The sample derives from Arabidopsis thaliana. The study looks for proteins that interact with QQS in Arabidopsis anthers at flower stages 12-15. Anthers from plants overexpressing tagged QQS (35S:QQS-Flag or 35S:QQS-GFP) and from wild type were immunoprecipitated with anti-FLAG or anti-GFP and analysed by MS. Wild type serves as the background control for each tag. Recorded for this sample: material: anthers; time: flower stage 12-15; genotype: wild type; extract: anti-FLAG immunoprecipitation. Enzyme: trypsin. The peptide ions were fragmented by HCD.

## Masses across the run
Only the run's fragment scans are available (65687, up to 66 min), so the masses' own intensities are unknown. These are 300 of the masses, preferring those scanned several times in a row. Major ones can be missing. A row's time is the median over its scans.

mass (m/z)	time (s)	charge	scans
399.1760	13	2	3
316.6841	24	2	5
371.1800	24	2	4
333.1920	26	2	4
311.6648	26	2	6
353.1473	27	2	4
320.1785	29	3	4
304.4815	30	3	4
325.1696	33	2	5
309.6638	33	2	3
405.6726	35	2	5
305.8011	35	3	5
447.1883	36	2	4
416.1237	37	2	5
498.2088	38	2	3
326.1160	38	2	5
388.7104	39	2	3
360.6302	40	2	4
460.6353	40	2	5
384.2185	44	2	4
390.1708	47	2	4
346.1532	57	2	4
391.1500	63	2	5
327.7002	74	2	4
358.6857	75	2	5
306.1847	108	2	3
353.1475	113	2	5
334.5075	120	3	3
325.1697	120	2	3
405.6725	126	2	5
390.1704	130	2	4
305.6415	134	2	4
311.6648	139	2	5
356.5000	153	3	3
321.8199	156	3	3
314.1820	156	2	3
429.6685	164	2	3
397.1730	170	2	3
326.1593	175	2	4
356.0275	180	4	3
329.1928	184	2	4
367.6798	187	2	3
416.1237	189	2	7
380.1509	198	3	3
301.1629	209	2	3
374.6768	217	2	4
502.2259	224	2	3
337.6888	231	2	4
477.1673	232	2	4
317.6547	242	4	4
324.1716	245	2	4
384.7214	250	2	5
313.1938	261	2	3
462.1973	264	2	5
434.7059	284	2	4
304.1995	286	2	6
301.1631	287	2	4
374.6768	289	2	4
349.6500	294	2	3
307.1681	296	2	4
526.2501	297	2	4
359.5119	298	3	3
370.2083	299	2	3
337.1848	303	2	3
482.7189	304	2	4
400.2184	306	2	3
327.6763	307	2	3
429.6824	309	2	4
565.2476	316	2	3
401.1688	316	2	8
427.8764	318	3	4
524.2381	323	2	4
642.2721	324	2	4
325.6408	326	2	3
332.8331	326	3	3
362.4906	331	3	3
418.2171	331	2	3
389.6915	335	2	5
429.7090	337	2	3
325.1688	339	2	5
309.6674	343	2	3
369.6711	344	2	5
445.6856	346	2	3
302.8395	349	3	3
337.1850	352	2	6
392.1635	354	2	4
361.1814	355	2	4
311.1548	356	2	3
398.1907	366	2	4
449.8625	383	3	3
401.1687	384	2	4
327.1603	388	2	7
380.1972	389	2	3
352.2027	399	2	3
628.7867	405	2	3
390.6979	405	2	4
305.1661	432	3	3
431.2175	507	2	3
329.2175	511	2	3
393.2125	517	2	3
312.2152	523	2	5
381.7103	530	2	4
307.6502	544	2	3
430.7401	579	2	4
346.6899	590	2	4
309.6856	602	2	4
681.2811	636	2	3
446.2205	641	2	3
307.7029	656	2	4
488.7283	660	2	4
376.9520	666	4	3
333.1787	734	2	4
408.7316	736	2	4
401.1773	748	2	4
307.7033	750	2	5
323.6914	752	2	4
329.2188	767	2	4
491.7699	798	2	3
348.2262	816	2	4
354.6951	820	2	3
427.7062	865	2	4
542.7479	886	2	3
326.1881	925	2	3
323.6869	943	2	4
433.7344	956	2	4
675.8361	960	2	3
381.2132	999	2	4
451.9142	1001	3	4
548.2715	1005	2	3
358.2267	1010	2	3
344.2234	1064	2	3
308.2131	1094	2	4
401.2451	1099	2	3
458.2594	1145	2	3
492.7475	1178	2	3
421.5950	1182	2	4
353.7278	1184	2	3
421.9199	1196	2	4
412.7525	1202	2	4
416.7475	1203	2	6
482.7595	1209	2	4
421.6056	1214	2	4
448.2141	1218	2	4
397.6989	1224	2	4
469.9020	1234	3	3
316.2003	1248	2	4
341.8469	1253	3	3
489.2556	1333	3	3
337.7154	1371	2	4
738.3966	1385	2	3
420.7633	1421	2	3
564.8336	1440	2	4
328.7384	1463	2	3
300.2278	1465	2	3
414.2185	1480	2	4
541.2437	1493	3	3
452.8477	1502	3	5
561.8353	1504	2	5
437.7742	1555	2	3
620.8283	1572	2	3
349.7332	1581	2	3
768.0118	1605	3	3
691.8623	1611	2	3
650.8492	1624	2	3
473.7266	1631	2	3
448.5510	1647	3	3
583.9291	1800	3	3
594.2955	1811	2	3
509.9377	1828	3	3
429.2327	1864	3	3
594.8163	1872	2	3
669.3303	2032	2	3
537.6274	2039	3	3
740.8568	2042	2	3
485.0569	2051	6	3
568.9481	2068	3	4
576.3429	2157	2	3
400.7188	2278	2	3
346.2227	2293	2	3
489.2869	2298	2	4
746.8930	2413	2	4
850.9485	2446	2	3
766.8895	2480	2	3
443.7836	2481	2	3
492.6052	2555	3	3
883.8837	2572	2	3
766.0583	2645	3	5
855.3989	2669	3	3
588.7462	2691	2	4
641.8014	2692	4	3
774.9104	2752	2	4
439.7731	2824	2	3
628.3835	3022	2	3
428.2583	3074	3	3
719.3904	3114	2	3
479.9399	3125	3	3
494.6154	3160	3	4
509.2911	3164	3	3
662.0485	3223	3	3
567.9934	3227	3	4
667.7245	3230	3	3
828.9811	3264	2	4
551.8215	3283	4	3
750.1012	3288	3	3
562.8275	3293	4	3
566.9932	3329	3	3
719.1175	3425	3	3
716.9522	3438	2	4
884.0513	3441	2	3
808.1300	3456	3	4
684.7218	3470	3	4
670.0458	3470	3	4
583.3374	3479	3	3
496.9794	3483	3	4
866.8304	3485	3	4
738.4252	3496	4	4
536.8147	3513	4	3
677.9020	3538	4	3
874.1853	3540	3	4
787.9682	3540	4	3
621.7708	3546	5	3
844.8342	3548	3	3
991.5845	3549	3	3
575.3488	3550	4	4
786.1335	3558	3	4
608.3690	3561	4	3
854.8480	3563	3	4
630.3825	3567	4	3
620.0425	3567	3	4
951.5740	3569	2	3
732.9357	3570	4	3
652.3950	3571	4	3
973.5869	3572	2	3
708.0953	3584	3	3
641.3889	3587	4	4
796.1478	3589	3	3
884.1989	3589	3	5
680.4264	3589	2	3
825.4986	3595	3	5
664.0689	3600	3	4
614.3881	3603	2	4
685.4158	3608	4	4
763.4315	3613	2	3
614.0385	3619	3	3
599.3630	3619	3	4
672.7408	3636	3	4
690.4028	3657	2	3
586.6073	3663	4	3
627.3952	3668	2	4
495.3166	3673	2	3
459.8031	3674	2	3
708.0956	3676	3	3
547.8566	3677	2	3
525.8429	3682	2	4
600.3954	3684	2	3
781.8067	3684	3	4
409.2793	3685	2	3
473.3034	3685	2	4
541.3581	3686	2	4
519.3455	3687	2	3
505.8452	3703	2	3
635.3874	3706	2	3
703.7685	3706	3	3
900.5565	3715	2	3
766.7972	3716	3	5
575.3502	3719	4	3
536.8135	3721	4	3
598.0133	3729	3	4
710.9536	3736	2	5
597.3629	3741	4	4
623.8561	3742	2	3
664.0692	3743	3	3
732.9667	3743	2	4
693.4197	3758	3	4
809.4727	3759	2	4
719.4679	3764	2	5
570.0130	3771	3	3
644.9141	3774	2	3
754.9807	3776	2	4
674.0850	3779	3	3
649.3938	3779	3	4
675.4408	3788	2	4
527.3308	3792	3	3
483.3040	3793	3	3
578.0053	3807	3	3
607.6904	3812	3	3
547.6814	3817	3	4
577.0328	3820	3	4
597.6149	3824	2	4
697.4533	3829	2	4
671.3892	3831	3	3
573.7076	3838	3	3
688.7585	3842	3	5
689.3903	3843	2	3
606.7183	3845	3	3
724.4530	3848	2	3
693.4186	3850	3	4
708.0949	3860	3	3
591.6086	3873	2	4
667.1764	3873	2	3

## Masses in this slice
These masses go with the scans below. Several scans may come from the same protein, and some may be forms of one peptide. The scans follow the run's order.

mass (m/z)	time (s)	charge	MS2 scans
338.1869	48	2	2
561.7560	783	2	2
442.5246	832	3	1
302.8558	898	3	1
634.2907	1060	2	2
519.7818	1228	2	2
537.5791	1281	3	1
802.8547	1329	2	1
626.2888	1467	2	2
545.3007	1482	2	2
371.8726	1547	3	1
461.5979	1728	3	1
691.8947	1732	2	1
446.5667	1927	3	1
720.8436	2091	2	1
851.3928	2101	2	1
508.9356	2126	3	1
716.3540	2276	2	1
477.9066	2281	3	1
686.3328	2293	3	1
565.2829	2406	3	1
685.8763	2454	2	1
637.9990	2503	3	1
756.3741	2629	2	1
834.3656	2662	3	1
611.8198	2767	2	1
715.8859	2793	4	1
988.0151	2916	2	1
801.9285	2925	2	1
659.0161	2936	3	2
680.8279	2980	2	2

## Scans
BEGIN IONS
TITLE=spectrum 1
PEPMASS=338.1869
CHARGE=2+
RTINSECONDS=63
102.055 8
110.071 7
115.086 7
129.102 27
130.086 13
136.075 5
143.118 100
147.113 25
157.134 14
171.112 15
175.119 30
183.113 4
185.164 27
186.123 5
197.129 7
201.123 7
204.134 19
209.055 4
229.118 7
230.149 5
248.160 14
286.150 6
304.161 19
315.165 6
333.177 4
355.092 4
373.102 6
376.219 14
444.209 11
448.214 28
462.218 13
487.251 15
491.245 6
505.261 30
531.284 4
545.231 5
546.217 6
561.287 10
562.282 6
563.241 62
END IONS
Potential peptides: not identified

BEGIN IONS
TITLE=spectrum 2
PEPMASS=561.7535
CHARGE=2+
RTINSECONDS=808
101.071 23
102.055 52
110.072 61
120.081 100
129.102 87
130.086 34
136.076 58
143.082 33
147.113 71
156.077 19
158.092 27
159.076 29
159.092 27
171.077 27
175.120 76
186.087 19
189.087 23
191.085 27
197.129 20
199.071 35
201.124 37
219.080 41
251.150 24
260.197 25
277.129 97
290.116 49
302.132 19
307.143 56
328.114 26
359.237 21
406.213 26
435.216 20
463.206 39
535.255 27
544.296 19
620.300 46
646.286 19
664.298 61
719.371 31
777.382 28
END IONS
Potential peptides:
- ESEIEEVC[+57.0215]K [near certain, 99%]
From: Exocyst complex component SEC15B (SEC15B, F4JHH5)
Peak labels: 147.113 = y1, 307.143 = y2, 406.213 = y3, 535.255 = y4, 664.298 = y5, 777.382 = y6, 129.102 = y1-H2O, 130.086 = y1-NH3, 290.116 = y2-NH3, 646.286 = y5-H2O, 199.071 = b2-H2O, 328.114 = b3-H2O, 102.055 = a1, 189.087 = a2

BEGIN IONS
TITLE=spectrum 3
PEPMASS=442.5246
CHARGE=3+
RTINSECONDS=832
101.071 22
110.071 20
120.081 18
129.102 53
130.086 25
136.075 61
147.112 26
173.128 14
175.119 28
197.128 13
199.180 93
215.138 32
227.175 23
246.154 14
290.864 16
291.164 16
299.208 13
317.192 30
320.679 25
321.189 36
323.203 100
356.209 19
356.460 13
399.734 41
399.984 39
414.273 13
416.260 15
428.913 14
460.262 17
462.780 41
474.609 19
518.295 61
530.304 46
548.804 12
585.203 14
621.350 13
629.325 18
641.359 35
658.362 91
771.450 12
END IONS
Potential peptides:
- C[+57.0215]HTDAYTWSGK [toss-up, 50%]
- other [toss-up, 50%]
From: Alcohol dehydrogenase class-3 (ADH2, Q96533), if the peptide is right
Peak labels: 147.112 = y1, 291.164 = y3, 585.203 = b5, 129.102 = y1-H2O, 130.086 = y1-NH3, 110.071 = immonium H, 136.075 = immonium Y

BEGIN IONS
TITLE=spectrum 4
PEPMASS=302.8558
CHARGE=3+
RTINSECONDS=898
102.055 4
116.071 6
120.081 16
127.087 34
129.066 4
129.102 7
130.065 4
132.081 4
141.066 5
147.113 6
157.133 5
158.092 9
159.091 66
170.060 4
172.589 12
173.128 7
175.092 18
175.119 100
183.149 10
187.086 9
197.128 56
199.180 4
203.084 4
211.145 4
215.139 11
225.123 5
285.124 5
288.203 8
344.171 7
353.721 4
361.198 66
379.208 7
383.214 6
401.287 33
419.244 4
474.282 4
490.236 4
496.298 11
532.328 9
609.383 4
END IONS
Potential peptides:
- LSPIIAHR [very likely, 85%]
- other [long shot, 15%]
From: Transducin/WD40 repeat-like superfamily protein (At3g53390, F4JAE0)
Peak labels: 175.119 = y1, 383.214 = y3, 496.298 = y4, 609.383 = y5, 353.721 = y6++, 158.092 = y1-NH3, 173.128 = a2

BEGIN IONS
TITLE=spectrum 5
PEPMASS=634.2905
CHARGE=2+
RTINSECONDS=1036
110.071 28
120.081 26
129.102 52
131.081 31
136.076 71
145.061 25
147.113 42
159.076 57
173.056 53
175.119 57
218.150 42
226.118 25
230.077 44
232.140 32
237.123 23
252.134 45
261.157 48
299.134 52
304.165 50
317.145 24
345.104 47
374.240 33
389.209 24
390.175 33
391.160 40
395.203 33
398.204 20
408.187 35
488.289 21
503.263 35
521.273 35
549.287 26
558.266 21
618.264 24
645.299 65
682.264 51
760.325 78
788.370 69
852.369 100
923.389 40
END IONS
Potential peptides:
- SATGVGIMM[+15.9949]NDR [toss-up, 55%]
- SATGVGIM[+15.9949]MNDR [long shot, 35%]
From: Alcohol dehydrogenase class-3 (ADH2, Q96533)
Peak labels for the leading candidate: 175.119 = y1, 682.264 = y5, 852.369 = y7, 159.076 = b2, 317.145 = b4, 618.264 = y5-CH4SO, 788.370 = y7-CH4SO, 299.134 = b4-H2O, 398.204 = b5-H2O, 131.081 = a2

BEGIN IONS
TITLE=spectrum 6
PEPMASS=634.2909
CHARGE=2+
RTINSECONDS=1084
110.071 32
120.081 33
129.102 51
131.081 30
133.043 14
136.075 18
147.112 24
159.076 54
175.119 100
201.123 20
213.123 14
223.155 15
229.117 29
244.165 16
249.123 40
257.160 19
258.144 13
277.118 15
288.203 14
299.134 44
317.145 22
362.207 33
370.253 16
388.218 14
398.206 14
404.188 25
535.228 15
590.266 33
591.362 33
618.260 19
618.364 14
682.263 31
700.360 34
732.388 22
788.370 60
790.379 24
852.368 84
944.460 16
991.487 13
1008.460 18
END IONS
Potential peptides:
- SATGVGIM[+15.9949]MNDR [very likely, 95%]
From: Alcohol dehydrogenase class-3 (ADH2, Q96533)
Peak labels: 175.119 = y1, 404.188 = y3, 535.228 = y4, 682.263 = y5, 852.368 = y7, 1008.460 = y9, 159.076 = b2, 317.145 = b4, 788.370 = y7-CH4SO, 944.460 = y9-CH4SO, 299.134 = b4-H2O, 398.206 = b5-H2O, 131.081 = a2, 258.144 = internal TGV

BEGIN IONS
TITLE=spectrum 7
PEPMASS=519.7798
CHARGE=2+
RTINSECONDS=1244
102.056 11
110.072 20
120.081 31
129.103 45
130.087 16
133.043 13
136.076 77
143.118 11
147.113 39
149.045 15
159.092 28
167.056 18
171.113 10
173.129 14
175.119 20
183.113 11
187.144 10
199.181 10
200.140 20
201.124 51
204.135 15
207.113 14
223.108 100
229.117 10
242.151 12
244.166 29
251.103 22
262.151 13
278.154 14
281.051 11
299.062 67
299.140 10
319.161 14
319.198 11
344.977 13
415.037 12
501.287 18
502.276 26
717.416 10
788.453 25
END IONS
Potential peptides:
- SYADIAVTAK [very likely, 90%]
From: 24-methylenesterol C-methyltransferase 3 (SMT3, Q94JS4)
Peak labels: 147.113 = y1, 319.198 = y3, 717.416 = y7, 788.453 = y8, 251.103 = b2, 129.103 = y1-H2O, 130.087 = y1-NH3, 200.140 = y2-H2O, 201.124 = y2-NH3, 223.108 = a2, 136.076 = immonium Y

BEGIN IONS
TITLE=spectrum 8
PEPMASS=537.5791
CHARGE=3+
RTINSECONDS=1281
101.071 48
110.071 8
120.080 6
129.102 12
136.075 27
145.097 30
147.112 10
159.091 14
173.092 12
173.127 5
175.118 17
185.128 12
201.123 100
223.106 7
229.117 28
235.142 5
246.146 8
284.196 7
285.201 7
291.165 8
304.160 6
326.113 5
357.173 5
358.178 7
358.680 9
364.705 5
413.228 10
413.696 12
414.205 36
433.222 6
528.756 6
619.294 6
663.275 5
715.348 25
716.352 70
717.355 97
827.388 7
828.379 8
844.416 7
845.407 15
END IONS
Potential peptides:
- TALC[+57.0215]HTDAYTWSGK [toss-up, 40%]
- other [toss-up, 60%]
From: Alcohol dehydrogenase class-3 (ADH2, Q96533), if the peptide is right
Peak labels: 147.112 = y1, 291.165 = y3, 663.275 = y11++, 173.092 = b2, 129.102 = y1-H2O, 145.097 = a2, 110.071 = immonium H, 136.075 = immonium Y, 159.091 = immonium W

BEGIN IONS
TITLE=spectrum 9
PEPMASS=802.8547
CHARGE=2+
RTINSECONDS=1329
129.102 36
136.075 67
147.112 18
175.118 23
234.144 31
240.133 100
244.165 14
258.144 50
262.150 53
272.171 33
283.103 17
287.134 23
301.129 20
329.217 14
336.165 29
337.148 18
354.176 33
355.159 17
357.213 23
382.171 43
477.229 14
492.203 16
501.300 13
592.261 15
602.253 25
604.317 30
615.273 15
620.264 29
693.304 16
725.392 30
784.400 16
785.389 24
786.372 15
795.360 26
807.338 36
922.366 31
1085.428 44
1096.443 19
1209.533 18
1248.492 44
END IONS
Potential peptides:
- GTVVYYDGQMNDSR [near certain, 99%]
From: Glycerol-3-phosphate dehydrogenase SDP6, mitochondrial (SDP6, Q9SS48)
Peak labels: 175.118 = y1, 262.150 = y2, 807.338 = y7, 922.366 = y8, 1085.428 = y9, 1248.492 = y10, 258.144 = b3, 357.213 = b4, 240.133 = b3-H2O, 329.217 = a4, 136.075 = immonium Y

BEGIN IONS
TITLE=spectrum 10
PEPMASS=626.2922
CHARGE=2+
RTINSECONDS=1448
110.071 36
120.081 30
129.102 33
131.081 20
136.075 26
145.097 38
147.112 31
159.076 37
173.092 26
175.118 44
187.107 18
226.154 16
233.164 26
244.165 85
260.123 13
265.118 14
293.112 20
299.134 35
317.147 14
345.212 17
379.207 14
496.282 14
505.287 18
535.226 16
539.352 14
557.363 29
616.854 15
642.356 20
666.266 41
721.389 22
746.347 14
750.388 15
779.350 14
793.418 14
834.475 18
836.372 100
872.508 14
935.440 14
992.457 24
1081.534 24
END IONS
Relative to scan 6, this peptide measures about 16.00 Da lighter. Shared peaks include that scan's b2, b4, y1 and y4. Moved by the same mass: that scan's y5 to 666.266, y7 to 836.372, y9 to 992.457.
Potential peptides:
- SATGVGIMMNDR [near certain, 99%]
From: Alcohol dehydrogenase class-3 (ADH2, Q96533)
Peak labels: 175.118 = y1, 535.226 = y4, 666.266 = y5, 779.350 = y6, 836.372 = y7, 935.440 = y8, 992.457 = y9, 159.076 = b2, 260.123 = b3, 317.147 = b4, 299.134 = b4-H2O, 131.081 = a2
Apparently also in the isolation window: AGIHTVDVLTPK/2 at m/z 625.86, with 147.112 = y1, 244.165 = y2, 345.212 = y3, 379.207 = b4, 557.363 = y5, 793.418 = b8, 872.508 = y8

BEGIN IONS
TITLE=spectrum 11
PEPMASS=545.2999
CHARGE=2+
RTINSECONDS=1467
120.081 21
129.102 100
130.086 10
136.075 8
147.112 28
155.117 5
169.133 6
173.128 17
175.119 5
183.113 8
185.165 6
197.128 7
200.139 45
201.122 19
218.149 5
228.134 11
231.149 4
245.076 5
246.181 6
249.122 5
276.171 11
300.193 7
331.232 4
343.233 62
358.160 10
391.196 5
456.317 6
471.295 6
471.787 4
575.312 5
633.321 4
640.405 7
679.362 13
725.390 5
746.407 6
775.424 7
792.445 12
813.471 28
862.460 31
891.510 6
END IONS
Potential peptides: not identified
A peptide near this m/z would explain some peaks: FKDEIIPVK/2 at m/z 544.82, with 147.112 = y1, 246.181 = y2, 276.171 = b2, 343.233 = y3, 391.196 = b3, 456.317 = y4, 633.321 = b5, 746.407 = b6, 813.471 = y7

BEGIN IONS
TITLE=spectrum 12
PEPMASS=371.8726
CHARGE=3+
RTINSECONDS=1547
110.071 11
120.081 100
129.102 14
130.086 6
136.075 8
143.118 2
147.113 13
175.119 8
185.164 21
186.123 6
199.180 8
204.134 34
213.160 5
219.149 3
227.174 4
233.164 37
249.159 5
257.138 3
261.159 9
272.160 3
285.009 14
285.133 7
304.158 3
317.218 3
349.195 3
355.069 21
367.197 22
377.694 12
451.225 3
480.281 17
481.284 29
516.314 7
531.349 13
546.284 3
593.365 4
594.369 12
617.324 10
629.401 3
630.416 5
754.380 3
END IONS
Potential peptides:
- LVFHALEER [near certain, 99%]
From: Glycerol-3-phosphate dehydrogenase SDP6, mitochondrial (SDP6, Q9SS48)
Peak labels: 175.119 = y1, 304.158 = y2, 546.284 = y4, 617.324 = y5, 754.380 = y6, 377.694 = y6++, 451.225 = y7++, 213.160 = b2, 185.164 = a2, 110.071 = immonium H, 120.081 = immonium F

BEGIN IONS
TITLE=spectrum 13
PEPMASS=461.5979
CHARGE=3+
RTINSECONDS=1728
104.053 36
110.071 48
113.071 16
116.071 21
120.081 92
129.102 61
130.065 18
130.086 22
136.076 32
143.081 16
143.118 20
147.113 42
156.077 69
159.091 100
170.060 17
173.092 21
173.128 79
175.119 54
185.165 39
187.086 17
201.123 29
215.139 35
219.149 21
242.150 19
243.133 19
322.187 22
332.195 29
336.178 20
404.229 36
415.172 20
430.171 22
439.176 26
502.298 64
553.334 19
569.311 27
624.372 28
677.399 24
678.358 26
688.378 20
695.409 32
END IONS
Potential peptides:
- KPEVVAAWGIGQK [near certain, 99%]
From: COP9 signalosome complex subunit 8 (CSN8, P43255)
Peak labels: 147.113 = y1, 332.195 = y3, 502.298 = y5, 688.378 = y6, 553.334 = b5, 624.372 = b6, 695.409 = b7, 129.102 = y1-H2O, 130.086 = y1-NH3, 336.178 = y6-NH3++, 677.399 = b7-H2O, 242.150 = internal VAA, 159.091 = immonium W

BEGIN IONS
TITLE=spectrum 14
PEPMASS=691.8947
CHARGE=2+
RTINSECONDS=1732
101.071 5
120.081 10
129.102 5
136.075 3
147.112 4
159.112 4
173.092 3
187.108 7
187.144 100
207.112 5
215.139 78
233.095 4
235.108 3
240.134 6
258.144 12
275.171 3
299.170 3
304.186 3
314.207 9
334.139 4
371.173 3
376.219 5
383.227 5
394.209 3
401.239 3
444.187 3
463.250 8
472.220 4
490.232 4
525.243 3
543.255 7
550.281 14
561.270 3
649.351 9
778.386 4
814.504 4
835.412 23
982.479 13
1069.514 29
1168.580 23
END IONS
Potential peptides:
- KPEVVAAWGIGQK [toss-up, 60%]
- other [toss-up, 40%]
From: COP9 signalosome complex subunit 8 (CSN8, P43255), if the peptide is right
Peak labels: 147.112 = y1, 275.171 = y2, 129.102 = y1-H2O, 258.144 = y2-NH3, 101.071 = immonium Q

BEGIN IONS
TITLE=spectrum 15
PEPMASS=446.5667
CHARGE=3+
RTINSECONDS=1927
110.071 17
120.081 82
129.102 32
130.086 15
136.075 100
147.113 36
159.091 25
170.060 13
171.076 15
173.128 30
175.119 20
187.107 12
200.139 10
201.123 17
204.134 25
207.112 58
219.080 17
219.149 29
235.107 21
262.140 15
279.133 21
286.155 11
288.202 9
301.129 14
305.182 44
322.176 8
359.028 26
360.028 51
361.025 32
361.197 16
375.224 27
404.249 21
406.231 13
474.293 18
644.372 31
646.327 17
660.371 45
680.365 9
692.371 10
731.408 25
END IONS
Potential peptides:
- YHLGLSNFTTGK [very likely, 90%]
From: Small COPII coat GTPase SAR1A (SAR1A, O04834)
Peak labels: 147.113 = y1, 204.134 = y2, 305.182 = y3, 406.231 = y4, 301.129 = b2, 129.102 = y1-H2O, 130.086 = y1-NH3, 187.107 = y2-NH3, 110.071 = immonium H, 120.081 = immonium F, 136.075 = immonium Y

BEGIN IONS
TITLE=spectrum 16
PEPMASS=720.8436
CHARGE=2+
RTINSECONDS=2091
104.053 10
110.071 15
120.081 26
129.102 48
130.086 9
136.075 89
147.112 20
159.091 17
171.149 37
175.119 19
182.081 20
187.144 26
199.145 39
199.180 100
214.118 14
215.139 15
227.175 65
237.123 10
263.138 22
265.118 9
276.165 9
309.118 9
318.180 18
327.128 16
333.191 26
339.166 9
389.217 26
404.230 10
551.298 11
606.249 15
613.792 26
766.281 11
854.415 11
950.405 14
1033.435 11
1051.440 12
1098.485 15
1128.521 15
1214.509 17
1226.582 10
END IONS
Potential peptides:
- ILYTALC[+57.0215]HTDAY [near certain, 99%]
From: Alcohol dehydrogenase class-3 (ADH2, Q96533)
Peak labels: 182.081 = y1, 606.249 = y5, 766.281 = y6, 950.405 = y8, 1051.440 = y9, 1214.509 = y10, 227.175 = b2, 1033.435 = y9-H2O, 199.180 = a2, 237.123 = internal YT-CO, 265.118 = internal YT, 110.071 = immonium H, 136.075 = immonium Y

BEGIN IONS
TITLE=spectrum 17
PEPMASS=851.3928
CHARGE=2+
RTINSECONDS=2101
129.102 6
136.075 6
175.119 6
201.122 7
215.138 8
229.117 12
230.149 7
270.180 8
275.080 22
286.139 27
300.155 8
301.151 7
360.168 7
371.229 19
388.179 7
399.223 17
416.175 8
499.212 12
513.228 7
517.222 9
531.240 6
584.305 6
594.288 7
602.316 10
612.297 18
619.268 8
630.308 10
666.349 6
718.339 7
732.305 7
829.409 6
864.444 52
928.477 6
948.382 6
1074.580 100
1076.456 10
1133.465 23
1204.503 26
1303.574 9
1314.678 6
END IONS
Potential peptides:
- VEGLVAGGATDYSC[+57.0215]FR [very likely, 90%]
From: CLIP-associated protein (CLASP, Q8RWY6)
Peak labels: 175.119 = y1, 732.305 = y5, 948.382 = y7, 1076.456 = y9, 1133.465 = y10, 1204.503 = y11, 1303.574 = y12, 229.117 = b2, 286.139 = b3, 399.223 = b4, 201.122 = a2, 371.229 = a4, 270.180 = internal GLV, 300.155 = internal EGL, 136.075 = immonium Y

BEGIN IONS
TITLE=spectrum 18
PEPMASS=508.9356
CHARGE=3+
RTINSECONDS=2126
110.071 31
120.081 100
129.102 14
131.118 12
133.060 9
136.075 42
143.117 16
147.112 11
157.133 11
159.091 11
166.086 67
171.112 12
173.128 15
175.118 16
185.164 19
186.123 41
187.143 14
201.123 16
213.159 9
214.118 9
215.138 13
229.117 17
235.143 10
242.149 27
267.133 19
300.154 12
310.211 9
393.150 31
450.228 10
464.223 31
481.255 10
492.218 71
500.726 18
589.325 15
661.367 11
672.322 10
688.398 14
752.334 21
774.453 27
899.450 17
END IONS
Potential peptides:
- NVDLAIGAVTHC[+57.0215]VR [very likely, 90%]
From: Exocyst complex component SEC15B (SEC15B, F4JHH5)
Peak labels: 175.118 = y1, 672.322 = y5, 899.450 = y8, 450.228 = y8++, 214.118 = b2, 186.123 = a2, 110.071 = immonium H

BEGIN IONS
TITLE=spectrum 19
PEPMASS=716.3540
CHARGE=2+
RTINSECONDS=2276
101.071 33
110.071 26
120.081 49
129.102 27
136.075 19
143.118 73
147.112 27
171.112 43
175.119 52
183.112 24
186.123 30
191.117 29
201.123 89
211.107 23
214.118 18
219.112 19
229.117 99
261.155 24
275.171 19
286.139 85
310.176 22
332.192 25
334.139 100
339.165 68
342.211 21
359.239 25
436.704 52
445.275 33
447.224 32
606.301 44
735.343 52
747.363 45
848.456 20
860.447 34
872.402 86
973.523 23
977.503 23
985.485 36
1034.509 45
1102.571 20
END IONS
Potential peptides:
- AFDLLHEGTC[+57.0215]LR [near certain, 99%]
From: Alcohol dehydrogenase class-3 (ADH2, Q96533)
Peak labels: 175.119 = y1, 606.301 = y5, 735.343 = y6, 872.402 = y7, 436.704 = y7++, 985.485 = y8, 219.112 = b2, 334.139 = b3, 447.224 = b4, 191.117 = a2, 110.071 = immonium H, 120.081 = immonium F

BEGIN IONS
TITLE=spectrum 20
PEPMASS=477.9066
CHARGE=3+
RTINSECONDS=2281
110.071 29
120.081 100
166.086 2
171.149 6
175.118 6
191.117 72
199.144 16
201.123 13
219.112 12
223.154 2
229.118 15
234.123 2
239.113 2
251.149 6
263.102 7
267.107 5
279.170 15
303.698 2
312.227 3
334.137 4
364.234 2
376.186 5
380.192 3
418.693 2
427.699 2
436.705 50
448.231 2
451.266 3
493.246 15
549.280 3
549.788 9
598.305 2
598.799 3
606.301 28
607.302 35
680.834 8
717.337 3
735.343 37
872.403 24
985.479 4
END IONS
The same neutral mass as scan 19, in a different charge state and at about the same time. Recurring here: that scan's b2, b3, y1, y5, y6, y7, y7++ and y8.
Potential peptides:
- AFDLLHEGTC[+57.0215]LR [near certain, 99%]
From: Alcohol dehydrogenase class-3 (ADH2, Q96533)
Peak labels: 175.118 = y1, 448.231 = y3, 549.280 = y4, 606.301 = y5, 735.343 = y6, 872.403 = y7, 436.705 = y7++, 985.479 = y8, 493.246 = y8++, 549.788 = y9++, 607.302 = y10++, 680.834 = y11++, 219.112 = b2, 334.137 = b3, 717.337 = y6-H2O, 427.699 = y7-H2O++, 191.117 = a2, 201.123 = internal DL-CO, 223.154 = internal LH-CO, 229.118 = internal DL, 239.113 = internal HE-CO, 251.149 = internal LH, 263.102 = internal FD, 267.107 = internal HE, 364.234 = internal LLH, 376.186 = internal FDL, 380.192 = internal LHE, 110.071 = immonium H, 120.081 = immonium F

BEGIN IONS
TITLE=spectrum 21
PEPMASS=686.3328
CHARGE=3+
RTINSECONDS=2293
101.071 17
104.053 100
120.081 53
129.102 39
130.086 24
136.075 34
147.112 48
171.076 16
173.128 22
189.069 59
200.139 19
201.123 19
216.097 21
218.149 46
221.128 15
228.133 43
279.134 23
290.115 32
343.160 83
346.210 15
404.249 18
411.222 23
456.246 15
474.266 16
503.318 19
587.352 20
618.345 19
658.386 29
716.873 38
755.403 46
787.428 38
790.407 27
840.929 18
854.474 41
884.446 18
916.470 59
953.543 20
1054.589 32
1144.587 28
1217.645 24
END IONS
Potential peptides:
- MGTSTFSQYTVVHDVSVAK [very likely, 90%]
From: Alcohol dehydrogenase class-3 (ADH2, Q96533)
Peak labels: 147.112 = y1, 218.149 = y2, 404.249 = y4, 503.318 = y5, 618.345 = y6, 755.403 = y7, 854.474 = y8, 953.543 = y9, 1054.589 = y10, 1217.645 = y11, 716.873 = y13++, 790.407 = y14++, 840.929 = y15++, 884.446 = y16++, 189.069 = b2, 290.115 = b3, 129.102 = y1-H2O, 130.086 = y1-NH3, 200.139 = y2-H2O, 201.123 = y2-NH3, 216.097 = internal SQ, 101.071 = immonium Q, 104.053 = immonium M, 120.081 = immonium F, 136.075 = immonium Y

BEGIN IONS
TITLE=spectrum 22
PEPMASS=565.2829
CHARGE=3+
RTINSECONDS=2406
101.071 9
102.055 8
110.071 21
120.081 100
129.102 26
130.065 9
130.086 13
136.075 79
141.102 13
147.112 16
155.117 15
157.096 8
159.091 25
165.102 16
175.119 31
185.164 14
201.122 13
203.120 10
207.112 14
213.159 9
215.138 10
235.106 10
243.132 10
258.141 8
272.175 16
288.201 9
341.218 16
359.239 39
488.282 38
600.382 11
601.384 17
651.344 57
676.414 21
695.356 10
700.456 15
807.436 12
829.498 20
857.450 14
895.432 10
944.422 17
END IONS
Potential peptides:
- LWTHDYAGVYEAIR [near certain, 99%]
From: COP9 signalosome complex subunit 8 (CSN8, P43255)
Peak labels: 175.119 = y1, 288.201 = y2, 359.239 = y3, 488.282 = y4, 651.344 = y5, 807.436 = y7, 944.422 = b8, 272.175 = a2, 129.102 = internal GV-CO, 157.096 = internal GV, 207.112 = internal YA-CO, 235.106 = internal YA, 102.055 = immonium E, 110.071 = immonium H, 136.075 = immonium Y, 159.091 = immonium W

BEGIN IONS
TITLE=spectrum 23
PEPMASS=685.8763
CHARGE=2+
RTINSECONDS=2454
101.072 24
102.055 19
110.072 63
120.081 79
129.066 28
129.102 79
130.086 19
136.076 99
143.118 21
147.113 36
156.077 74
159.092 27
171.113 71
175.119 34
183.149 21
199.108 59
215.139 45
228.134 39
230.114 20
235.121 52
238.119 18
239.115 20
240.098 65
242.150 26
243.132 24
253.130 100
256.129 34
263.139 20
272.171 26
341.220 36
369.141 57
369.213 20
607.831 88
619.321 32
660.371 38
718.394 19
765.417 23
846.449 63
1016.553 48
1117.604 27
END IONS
Potential peptides:
- GVPTGLGAVWNTAK [near certain, 99%]
From: Alcohol dehydrogenase class-3 (ADH2, Q96533)
Peak labels: 147.113 = y1, 619.321 = y5, 718.394 = y6, 846.449 = y8, 1016.553 = y10, 1117.604 = y11, 607.831 = y12++, 130.086 = y1-NH3, 129.102 = a2, 228.134 = internal GLG, 238.119 = internal PTG-H2O, 242.150 = internal LGA, 256.129 = internal PTG, 341.220 = internal LGAV, 369.213 = internal PTGL, 159.092 = immonium W

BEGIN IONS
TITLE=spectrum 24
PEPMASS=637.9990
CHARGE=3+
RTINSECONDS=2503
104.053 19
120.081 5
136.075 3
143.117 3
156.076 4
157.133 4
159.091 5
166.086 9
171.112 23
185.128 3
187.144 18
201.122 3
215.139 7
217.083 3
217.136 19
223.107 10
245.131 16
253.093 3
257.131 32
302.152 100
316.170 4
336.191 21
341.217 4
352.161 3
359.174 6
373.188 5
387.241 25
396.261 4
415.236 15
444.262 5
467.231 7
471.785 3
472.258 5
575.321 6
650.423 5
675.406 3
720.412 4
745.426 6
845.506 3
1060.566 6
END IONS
Potential peptides:
- DHVVFEENPGLVTITGGK [very likely, 90%]
From: Glycerol-3-phosphate dehydrogenase SDP6, mitochondrial (SDP6, Q9SS48)
Peak labels: 675.406 = y7, 845.506 = y9, 471.785 = y10++, 253.093 = b2, 352.161 = b3, 120.081 = immonium F

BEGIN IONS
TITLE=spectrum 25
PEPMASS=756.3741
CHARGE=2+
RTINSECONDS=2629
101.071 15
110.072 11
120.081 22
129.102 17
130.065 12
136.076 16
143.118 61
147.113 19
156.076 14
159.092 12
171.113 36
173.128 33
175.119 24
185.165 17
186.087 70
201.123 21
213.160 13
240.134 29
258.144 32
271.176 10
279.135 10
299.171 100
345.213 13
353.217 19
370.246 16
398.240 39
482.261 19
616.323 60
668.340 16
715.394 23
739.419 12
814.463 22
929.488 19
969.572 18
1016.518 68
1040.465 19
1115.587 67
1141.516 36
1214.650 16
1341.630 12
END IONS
Potential peptides:
- GISLTDEQWSTFK [near certain, 99%]
From: RNA polymerase II transcriptional coactivator KELP (KELP, O65155)
Peak labels: 147.113 = y1, 482.261 = y4, 668.340 = y5, 1040.465 = y8, 1141.516 = y9, 1341.630 = y11, 171.113 = b2, 258.144 = b3, 129.102 = y1-H2O, 240.134 = b3-H2O, 353.217 = b4-H2O, 143.118 = a2, 101.071 = immonium Q, 120.081 = immonium F, 159.092 = immonium W
Apparently also in the isolation window: ANLVVSDVVPIAC[+57.0215]R/2 at m/z 756.92, with 175.119 = y1, 186.087 = b2, 299.171 = b3, 398.240 = b4, 616.323 = y5, 715.394 = y6, 814.463 = y7, 929.488 = y8, 1016.518 = y9, 1115.587 = y10, 1214.650 = y11

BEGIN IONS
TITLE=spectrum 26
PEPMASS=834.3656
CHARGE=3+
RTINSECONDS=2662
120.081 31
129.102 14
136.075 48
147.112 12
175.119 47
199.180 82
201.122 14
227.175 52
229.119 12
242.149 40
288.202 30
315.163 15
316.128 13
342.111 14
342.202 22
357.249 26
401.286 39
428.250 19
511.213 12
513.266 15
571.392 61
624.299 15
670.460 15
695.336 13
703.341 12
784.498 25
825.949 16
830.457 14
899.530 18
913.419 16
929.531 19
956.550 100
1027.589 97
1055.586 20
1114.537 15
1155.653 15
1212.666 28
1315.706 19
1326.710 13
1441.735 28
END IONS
Potential peptides:
- MPFDENTFDGAYSIEATC[+57.0215]HAPK [toss-up, 60%]
- other [toss-up, 40%]
From: 24-methylenesterol C-methyltransferase 3 (SMT3, Q94JS4), if the peptide is right
Peak labels: 147.112 = y1, 913.419 = y8, 129.102 = y1-H2O, 695.336 = y6-H2O, 120.081 = immonium F, 136.075 = immonium Y
Apparently also in the isolation window: ILDNGQAGDNVGLLLR/2 at m/z 834.46, with 175.119 = y1, 227.175 = b2, 288.202 = y2, 342.202 = b3, 401.286 = y3, 513.266 = b5, 571.392 = y5, 670.460 = y6, 899.530 = y8, 956.550 = y9, 1027.589 = y10, 1155.653 = y11, 1212.666 = y12, 1326.710 = y13, 1441.735 = y14

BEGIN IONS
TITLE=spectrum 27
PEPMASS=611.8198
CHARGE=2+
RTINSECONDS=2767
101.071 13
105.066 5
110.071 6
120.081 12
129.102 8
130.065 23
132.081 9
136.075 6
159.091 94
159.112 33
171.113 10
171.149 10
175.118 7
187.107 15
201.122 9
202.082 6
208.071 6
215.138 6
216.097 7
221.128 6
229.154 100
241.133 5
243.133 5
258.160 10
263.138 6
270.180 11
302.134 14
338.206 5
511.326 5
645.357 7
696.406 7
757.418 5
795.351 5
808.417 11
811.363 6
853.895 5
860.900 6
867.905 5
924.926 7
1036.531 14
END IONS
Potential peptides:
- SVDLYEDLIR [near certain, 99%]
From: CLIP-associated protein (CLASP, Q8RWY6)
Peak labels: 175.118 = y1, 645.357 = y5, 808.417 = y6, 1036.531 = y8, 187.107 = b2, 302.134 = b3, 159.112 = a2, 136.075 = immonium Y

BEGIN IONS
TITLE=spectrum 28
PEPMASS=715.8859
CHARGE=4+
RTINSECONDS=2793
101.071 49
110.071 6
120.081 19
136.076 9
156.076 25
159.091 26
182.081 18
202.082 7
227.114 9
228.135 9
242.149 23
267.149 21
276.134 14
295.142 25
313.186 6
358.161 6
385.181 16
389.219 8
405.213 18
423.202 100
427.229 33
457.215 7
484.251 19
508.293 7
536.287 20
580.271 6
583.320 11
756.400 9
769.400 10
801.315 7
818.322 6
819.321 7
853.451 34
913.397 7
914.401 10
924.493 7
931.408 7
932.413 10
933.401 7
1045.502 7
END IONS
Potential peptides:
- AAVAYEPNKPLVIEDVQVAPPQAGEVR [toss-up, 60%]
- other [toss-up, 40%]
From: Alcohol dehydrogenase class-3 (ADH2, Q96533), if the peptide is right
Peak labels: 756.400 = y7, 853.451 = y8, 427.229 = y8++, 924.493 = y9, 242.149 = b3, 313.186 = b4, 101.071 = immonium Q, 136.076 = immonium Y

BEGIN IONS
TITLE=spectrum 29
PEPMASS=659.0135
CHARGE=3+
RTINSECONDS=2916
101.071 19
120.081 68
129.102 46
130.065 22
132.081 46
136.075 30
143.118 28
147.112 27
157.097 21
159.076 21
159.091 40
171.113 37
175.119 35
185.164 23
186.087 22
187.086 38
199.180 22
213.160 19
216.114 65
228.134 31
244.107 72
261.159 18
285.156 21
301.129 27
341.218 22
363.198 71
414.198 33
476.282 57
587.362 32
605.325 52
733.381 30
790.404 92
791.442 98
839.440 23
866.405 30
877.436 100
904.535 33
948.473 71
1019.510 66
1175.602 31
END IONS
Potential peptides:
- GWGTSVIVGVAASGQEISTR [near certain, 99%]
From: Alcohol dehydrogenase class-3 (ADH2, Q96533)
Peak labels: 175.119 = y1, 363.198 = y3, 476.282 = y4, 605.325 = y5, 733.381 = y6, 790.404 = y7, 877.436 = y8, 948.473 = y9, 1019.510 = y10, 1175.602 = y12, 244.107 = b2, 301.129 = b3, 839.440 = b9-H2O, 216.114 = a2, 129.102 = internal VG-CO, 143.118 = internal VA-CO, 157.097 = internal VG, 159.076 = internal GT, 171.113 = internal VA, 185.164 = internal VI-CO, 186.087 = internal GQ, 213.160 = internal VI, 228.134 = internal GVA, 101.071 = immonium Q, 159.091 = immonium W

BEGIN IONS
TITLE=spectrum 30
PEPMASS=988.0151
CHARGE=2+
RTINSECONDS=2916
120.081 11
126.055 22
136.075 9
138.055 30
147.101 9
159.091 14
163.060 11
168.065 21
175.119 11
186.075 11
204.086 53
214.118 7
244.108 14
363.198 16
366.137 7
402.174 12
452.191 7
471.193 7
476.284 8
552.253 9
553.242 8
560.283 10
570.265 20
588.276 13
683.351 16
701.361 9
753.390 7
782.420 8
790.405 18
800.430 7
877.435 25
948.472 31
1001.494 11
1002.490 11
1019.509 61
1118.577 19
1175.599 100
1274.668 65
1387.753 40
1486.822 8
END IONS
Same neutral mass as scan 29, in a different charge state and at about the same time. Recurring here: scan 29's y1, y3, y4, y7, y8, y9, y10 and y12.
Potential peptides:
- GWGTSVIVGVAASGQEISTR [near certain, 99%]
From: Alcohol dehydrogenase class-3 (ADH2, Q96533)
Peak labels: 175.119 = y1, 363.198 = y3, 476.284 = y4, 790.405 = y7, 877.435 = y8, 948.472 = y9, 1019.509 = y10, 1118.577 = y11, 1175.599 = y12, 1274.668 = y13, 1387.753 = y14, 1486.822 = y15, 244.108 = b2, 402.174 = b4, 588.276 = b6, 701.361 = b7, 800.430 = b8, 1001.494 = y10-H2O, 1002.490 = y10-NH3, 570.265 = b6-H2O, 683.351 = b7-H2O, 782.420 = b8-H2O, 560.283 = a6, 159.091 = immonium W

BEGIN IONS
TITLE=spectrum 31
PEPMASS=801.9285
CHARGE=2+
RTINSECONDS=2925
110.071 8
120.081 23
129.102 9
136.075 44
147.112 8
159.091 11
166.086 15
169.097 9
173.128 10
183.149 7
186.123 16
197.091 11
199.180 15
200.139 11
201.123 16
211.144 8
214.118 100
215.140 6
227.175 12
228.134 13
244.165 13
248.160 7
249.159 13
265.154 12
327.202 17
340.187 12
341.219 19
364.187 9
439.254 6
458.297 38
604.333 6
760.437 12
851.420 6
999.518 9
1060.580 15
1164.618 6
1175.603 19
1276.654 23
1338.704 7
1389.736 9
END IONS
Potential peptides:
- VNLTDSNVRPLEVF [near certain, 99%]
From: Small COPII coat GTPase SAR1A (SAR1A, O04834)
Peak labels: 166.086 = y1, 265.154 = y2, 604.333 = y5, 760.437 = y6, 1060.580 = y9, 1175.603 = y10, 1276.654 = y11, 1389.736 = y12, 214.118 = b2, 327.202 = b3, 999.518 = b9, 1338.704 = b12, 197.091 = b2-NH3, 186.123 = a2, 183.149 = internal PL-CO, 200.139 = internal NL-CO, 211.144 = internal PL, 215.140 = internal LT, 228.134 = internal NL, 340.187 = internal PLE, 439.254 = internal PLEV, 120.081 = immonium F

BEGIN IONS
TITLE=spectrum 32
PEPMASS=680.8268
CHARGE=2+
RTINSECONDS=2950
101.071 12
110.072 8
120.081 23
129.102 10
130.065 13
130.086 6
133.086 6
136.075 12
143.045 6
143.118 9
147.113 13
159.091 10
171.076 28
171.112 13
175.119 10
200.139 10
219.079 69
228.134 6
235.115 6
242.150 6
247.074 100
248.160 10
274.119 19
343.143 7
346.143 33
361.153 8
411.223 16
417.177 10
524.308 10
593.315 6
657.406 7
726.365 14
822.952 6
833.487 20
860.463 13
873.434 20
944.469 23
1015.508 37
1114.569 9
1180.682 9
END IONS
Potential peptides:
- DMVAAFSDLYTK [near certain, 99%]
From: COP9 signalosome complex subunit 8 (CSN8, P43255)
Peak labels: 147.113 = y1, 248.160 = y2, 411.223 = y3, 524.308 = y4, 726.365 = y6, 873.434 = y7, 944.469 = y8, 1015.508 = y9, 1114.569 = y10, 247.074 = b2, 346.143 = b3, 417.177 = b4, 129.102 = y1-H2O, 130.086 = y1-NH3, 219.079 = a2, 143.118 = internal VA-CO, 171.112 = internal VA, 242.150 = internal VAA, 120.081 = immonium F, 136.075 = immonium Y

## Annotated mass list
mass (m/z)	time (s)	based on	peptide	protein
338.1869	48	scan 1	no label	-
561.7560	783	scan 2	ESEIEEVC[+57.0215]K	SEC15B
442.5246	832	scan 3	C[+57.0215]HTDAYTWSGK (uncertain)	ADH2, if the peptide is right
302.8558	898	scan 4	LSPIIAHR	Transducin/WD40 repeat-like superfamily protein (F4JAE0)
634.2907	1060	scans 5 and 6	SATGVGIM[+15.9949]MNDR	ADH2
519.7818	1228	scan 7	SYADIAVTAK	SMT3
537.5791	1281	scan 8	TALC[+57.0215]HTDAYTWSGK (only a guess)	ADH2, if the peptide is right
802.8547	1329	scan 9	GTVVYYDGQMNDSR	SDP6
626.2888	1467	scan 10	SATGVGIMMNDR	ADH2
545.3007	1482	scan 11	no label	-
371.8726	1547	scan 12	LVFHALEER	SDP6
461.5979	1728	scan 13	KPEVVAAWGIGQK	CSN8
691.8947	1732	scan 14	KPEVVAAWGIGQK (uncertain)	CSN8, if the peptide is right
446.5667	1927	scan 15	YHLGLSNFTTGK	SAR1A
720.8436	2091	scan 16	ILYTALC[+57.0215]HTDAY	ADH2
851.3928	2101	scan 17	VEGLVAGGATDYSC[+57.0215]FR	CLASP
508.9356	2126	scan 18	NVDLAIGAVTHC[+57.0215]VR	SEC15B
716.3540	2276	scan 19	AFDLLHEGTC[+57.0215]LR	ADH2
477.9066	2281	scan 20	AFDLLHEGTC[+57.0215]LR	ADH2
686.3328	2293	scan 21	MGTSTFSQYTVVHDVSVAK	ADH2
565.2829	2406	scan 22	LWTHDYAGVYEAIR	CSN8
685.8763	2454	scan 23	GVPTGLGAVWNTAK	ADH2
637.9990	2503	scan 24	DHVVFEENPGLVTITGGK	SDP6
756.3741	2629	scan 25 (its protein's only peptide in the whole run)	GISLTDEQWSTFK	KELP (rests on one peptide)
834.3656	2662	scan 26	MPFDENTFDGAYSIEATC[+57.0215]HAPK (uncertain)	SMT3, if the peptide is right
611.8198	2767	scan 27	SVDLYEDLIR	CLASP
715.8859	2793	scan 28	AAVAYEPNKPLVIEDVQVAPPQAGEVR (uncertain)	ADH2, if the peptide is right
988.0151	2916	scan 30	GWGTSVIVGVAASGQEISTR	ADH2
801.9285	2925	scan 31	VNLTDSNVRPLEVF	SAR1A
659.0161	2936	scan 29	GWGTSVIVGVAASGQEISTR	ADH2
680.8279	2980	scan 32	DMVAAFSDLYTK	CSN8

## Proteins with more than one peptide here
- Scans 2 and 18: 2 peptides of Exocyst complex component SEC15B (SEC15B, F4JHH5). These scans cover residues 68-76 and 133-146 of its 787 residues.
- Scans 5, 6, 10, 16, 19, 20, 21, 23, 29 and 30: 6 peptides of Alcohol dehydrogenase class-3 (ADH2, Q96533). These scans cover residues 41-52, 118-129, 144-162, 178-191, 288-307 and 361-372 of its 379 residues. Scans 3, 8 and 28 may belong here too.
- Scans 9, 12 and 24: 3 peptides of Glycerol-3-phosphate dehydrogenase SDP6, mitochondrial (SDP6, Q9SS48). These scans cover residues 140-148, 222-235 and 421-438 of its 629 residues.
- Scans 13, 22 and 32: 3 peptides of COP9 signalosome complex subunit 8 (CSN8, P43255). These scans cover residues 73-99 and 109-120 of its 197 residues. Scan 14 may belong here too.
- Scans 15 and 31: 2 peptides of Small COPII coat GTPase SAR1A (SAR1A, O04834). These scans cover residues 144-155 and 158-171 of its 193 residues.
- Scans 17 and 27: 2 peptides of CLIP-associated protein (CLASP, Q8RWY6). These scans cover residues 310-325 and 447-456 of its 1439 residues.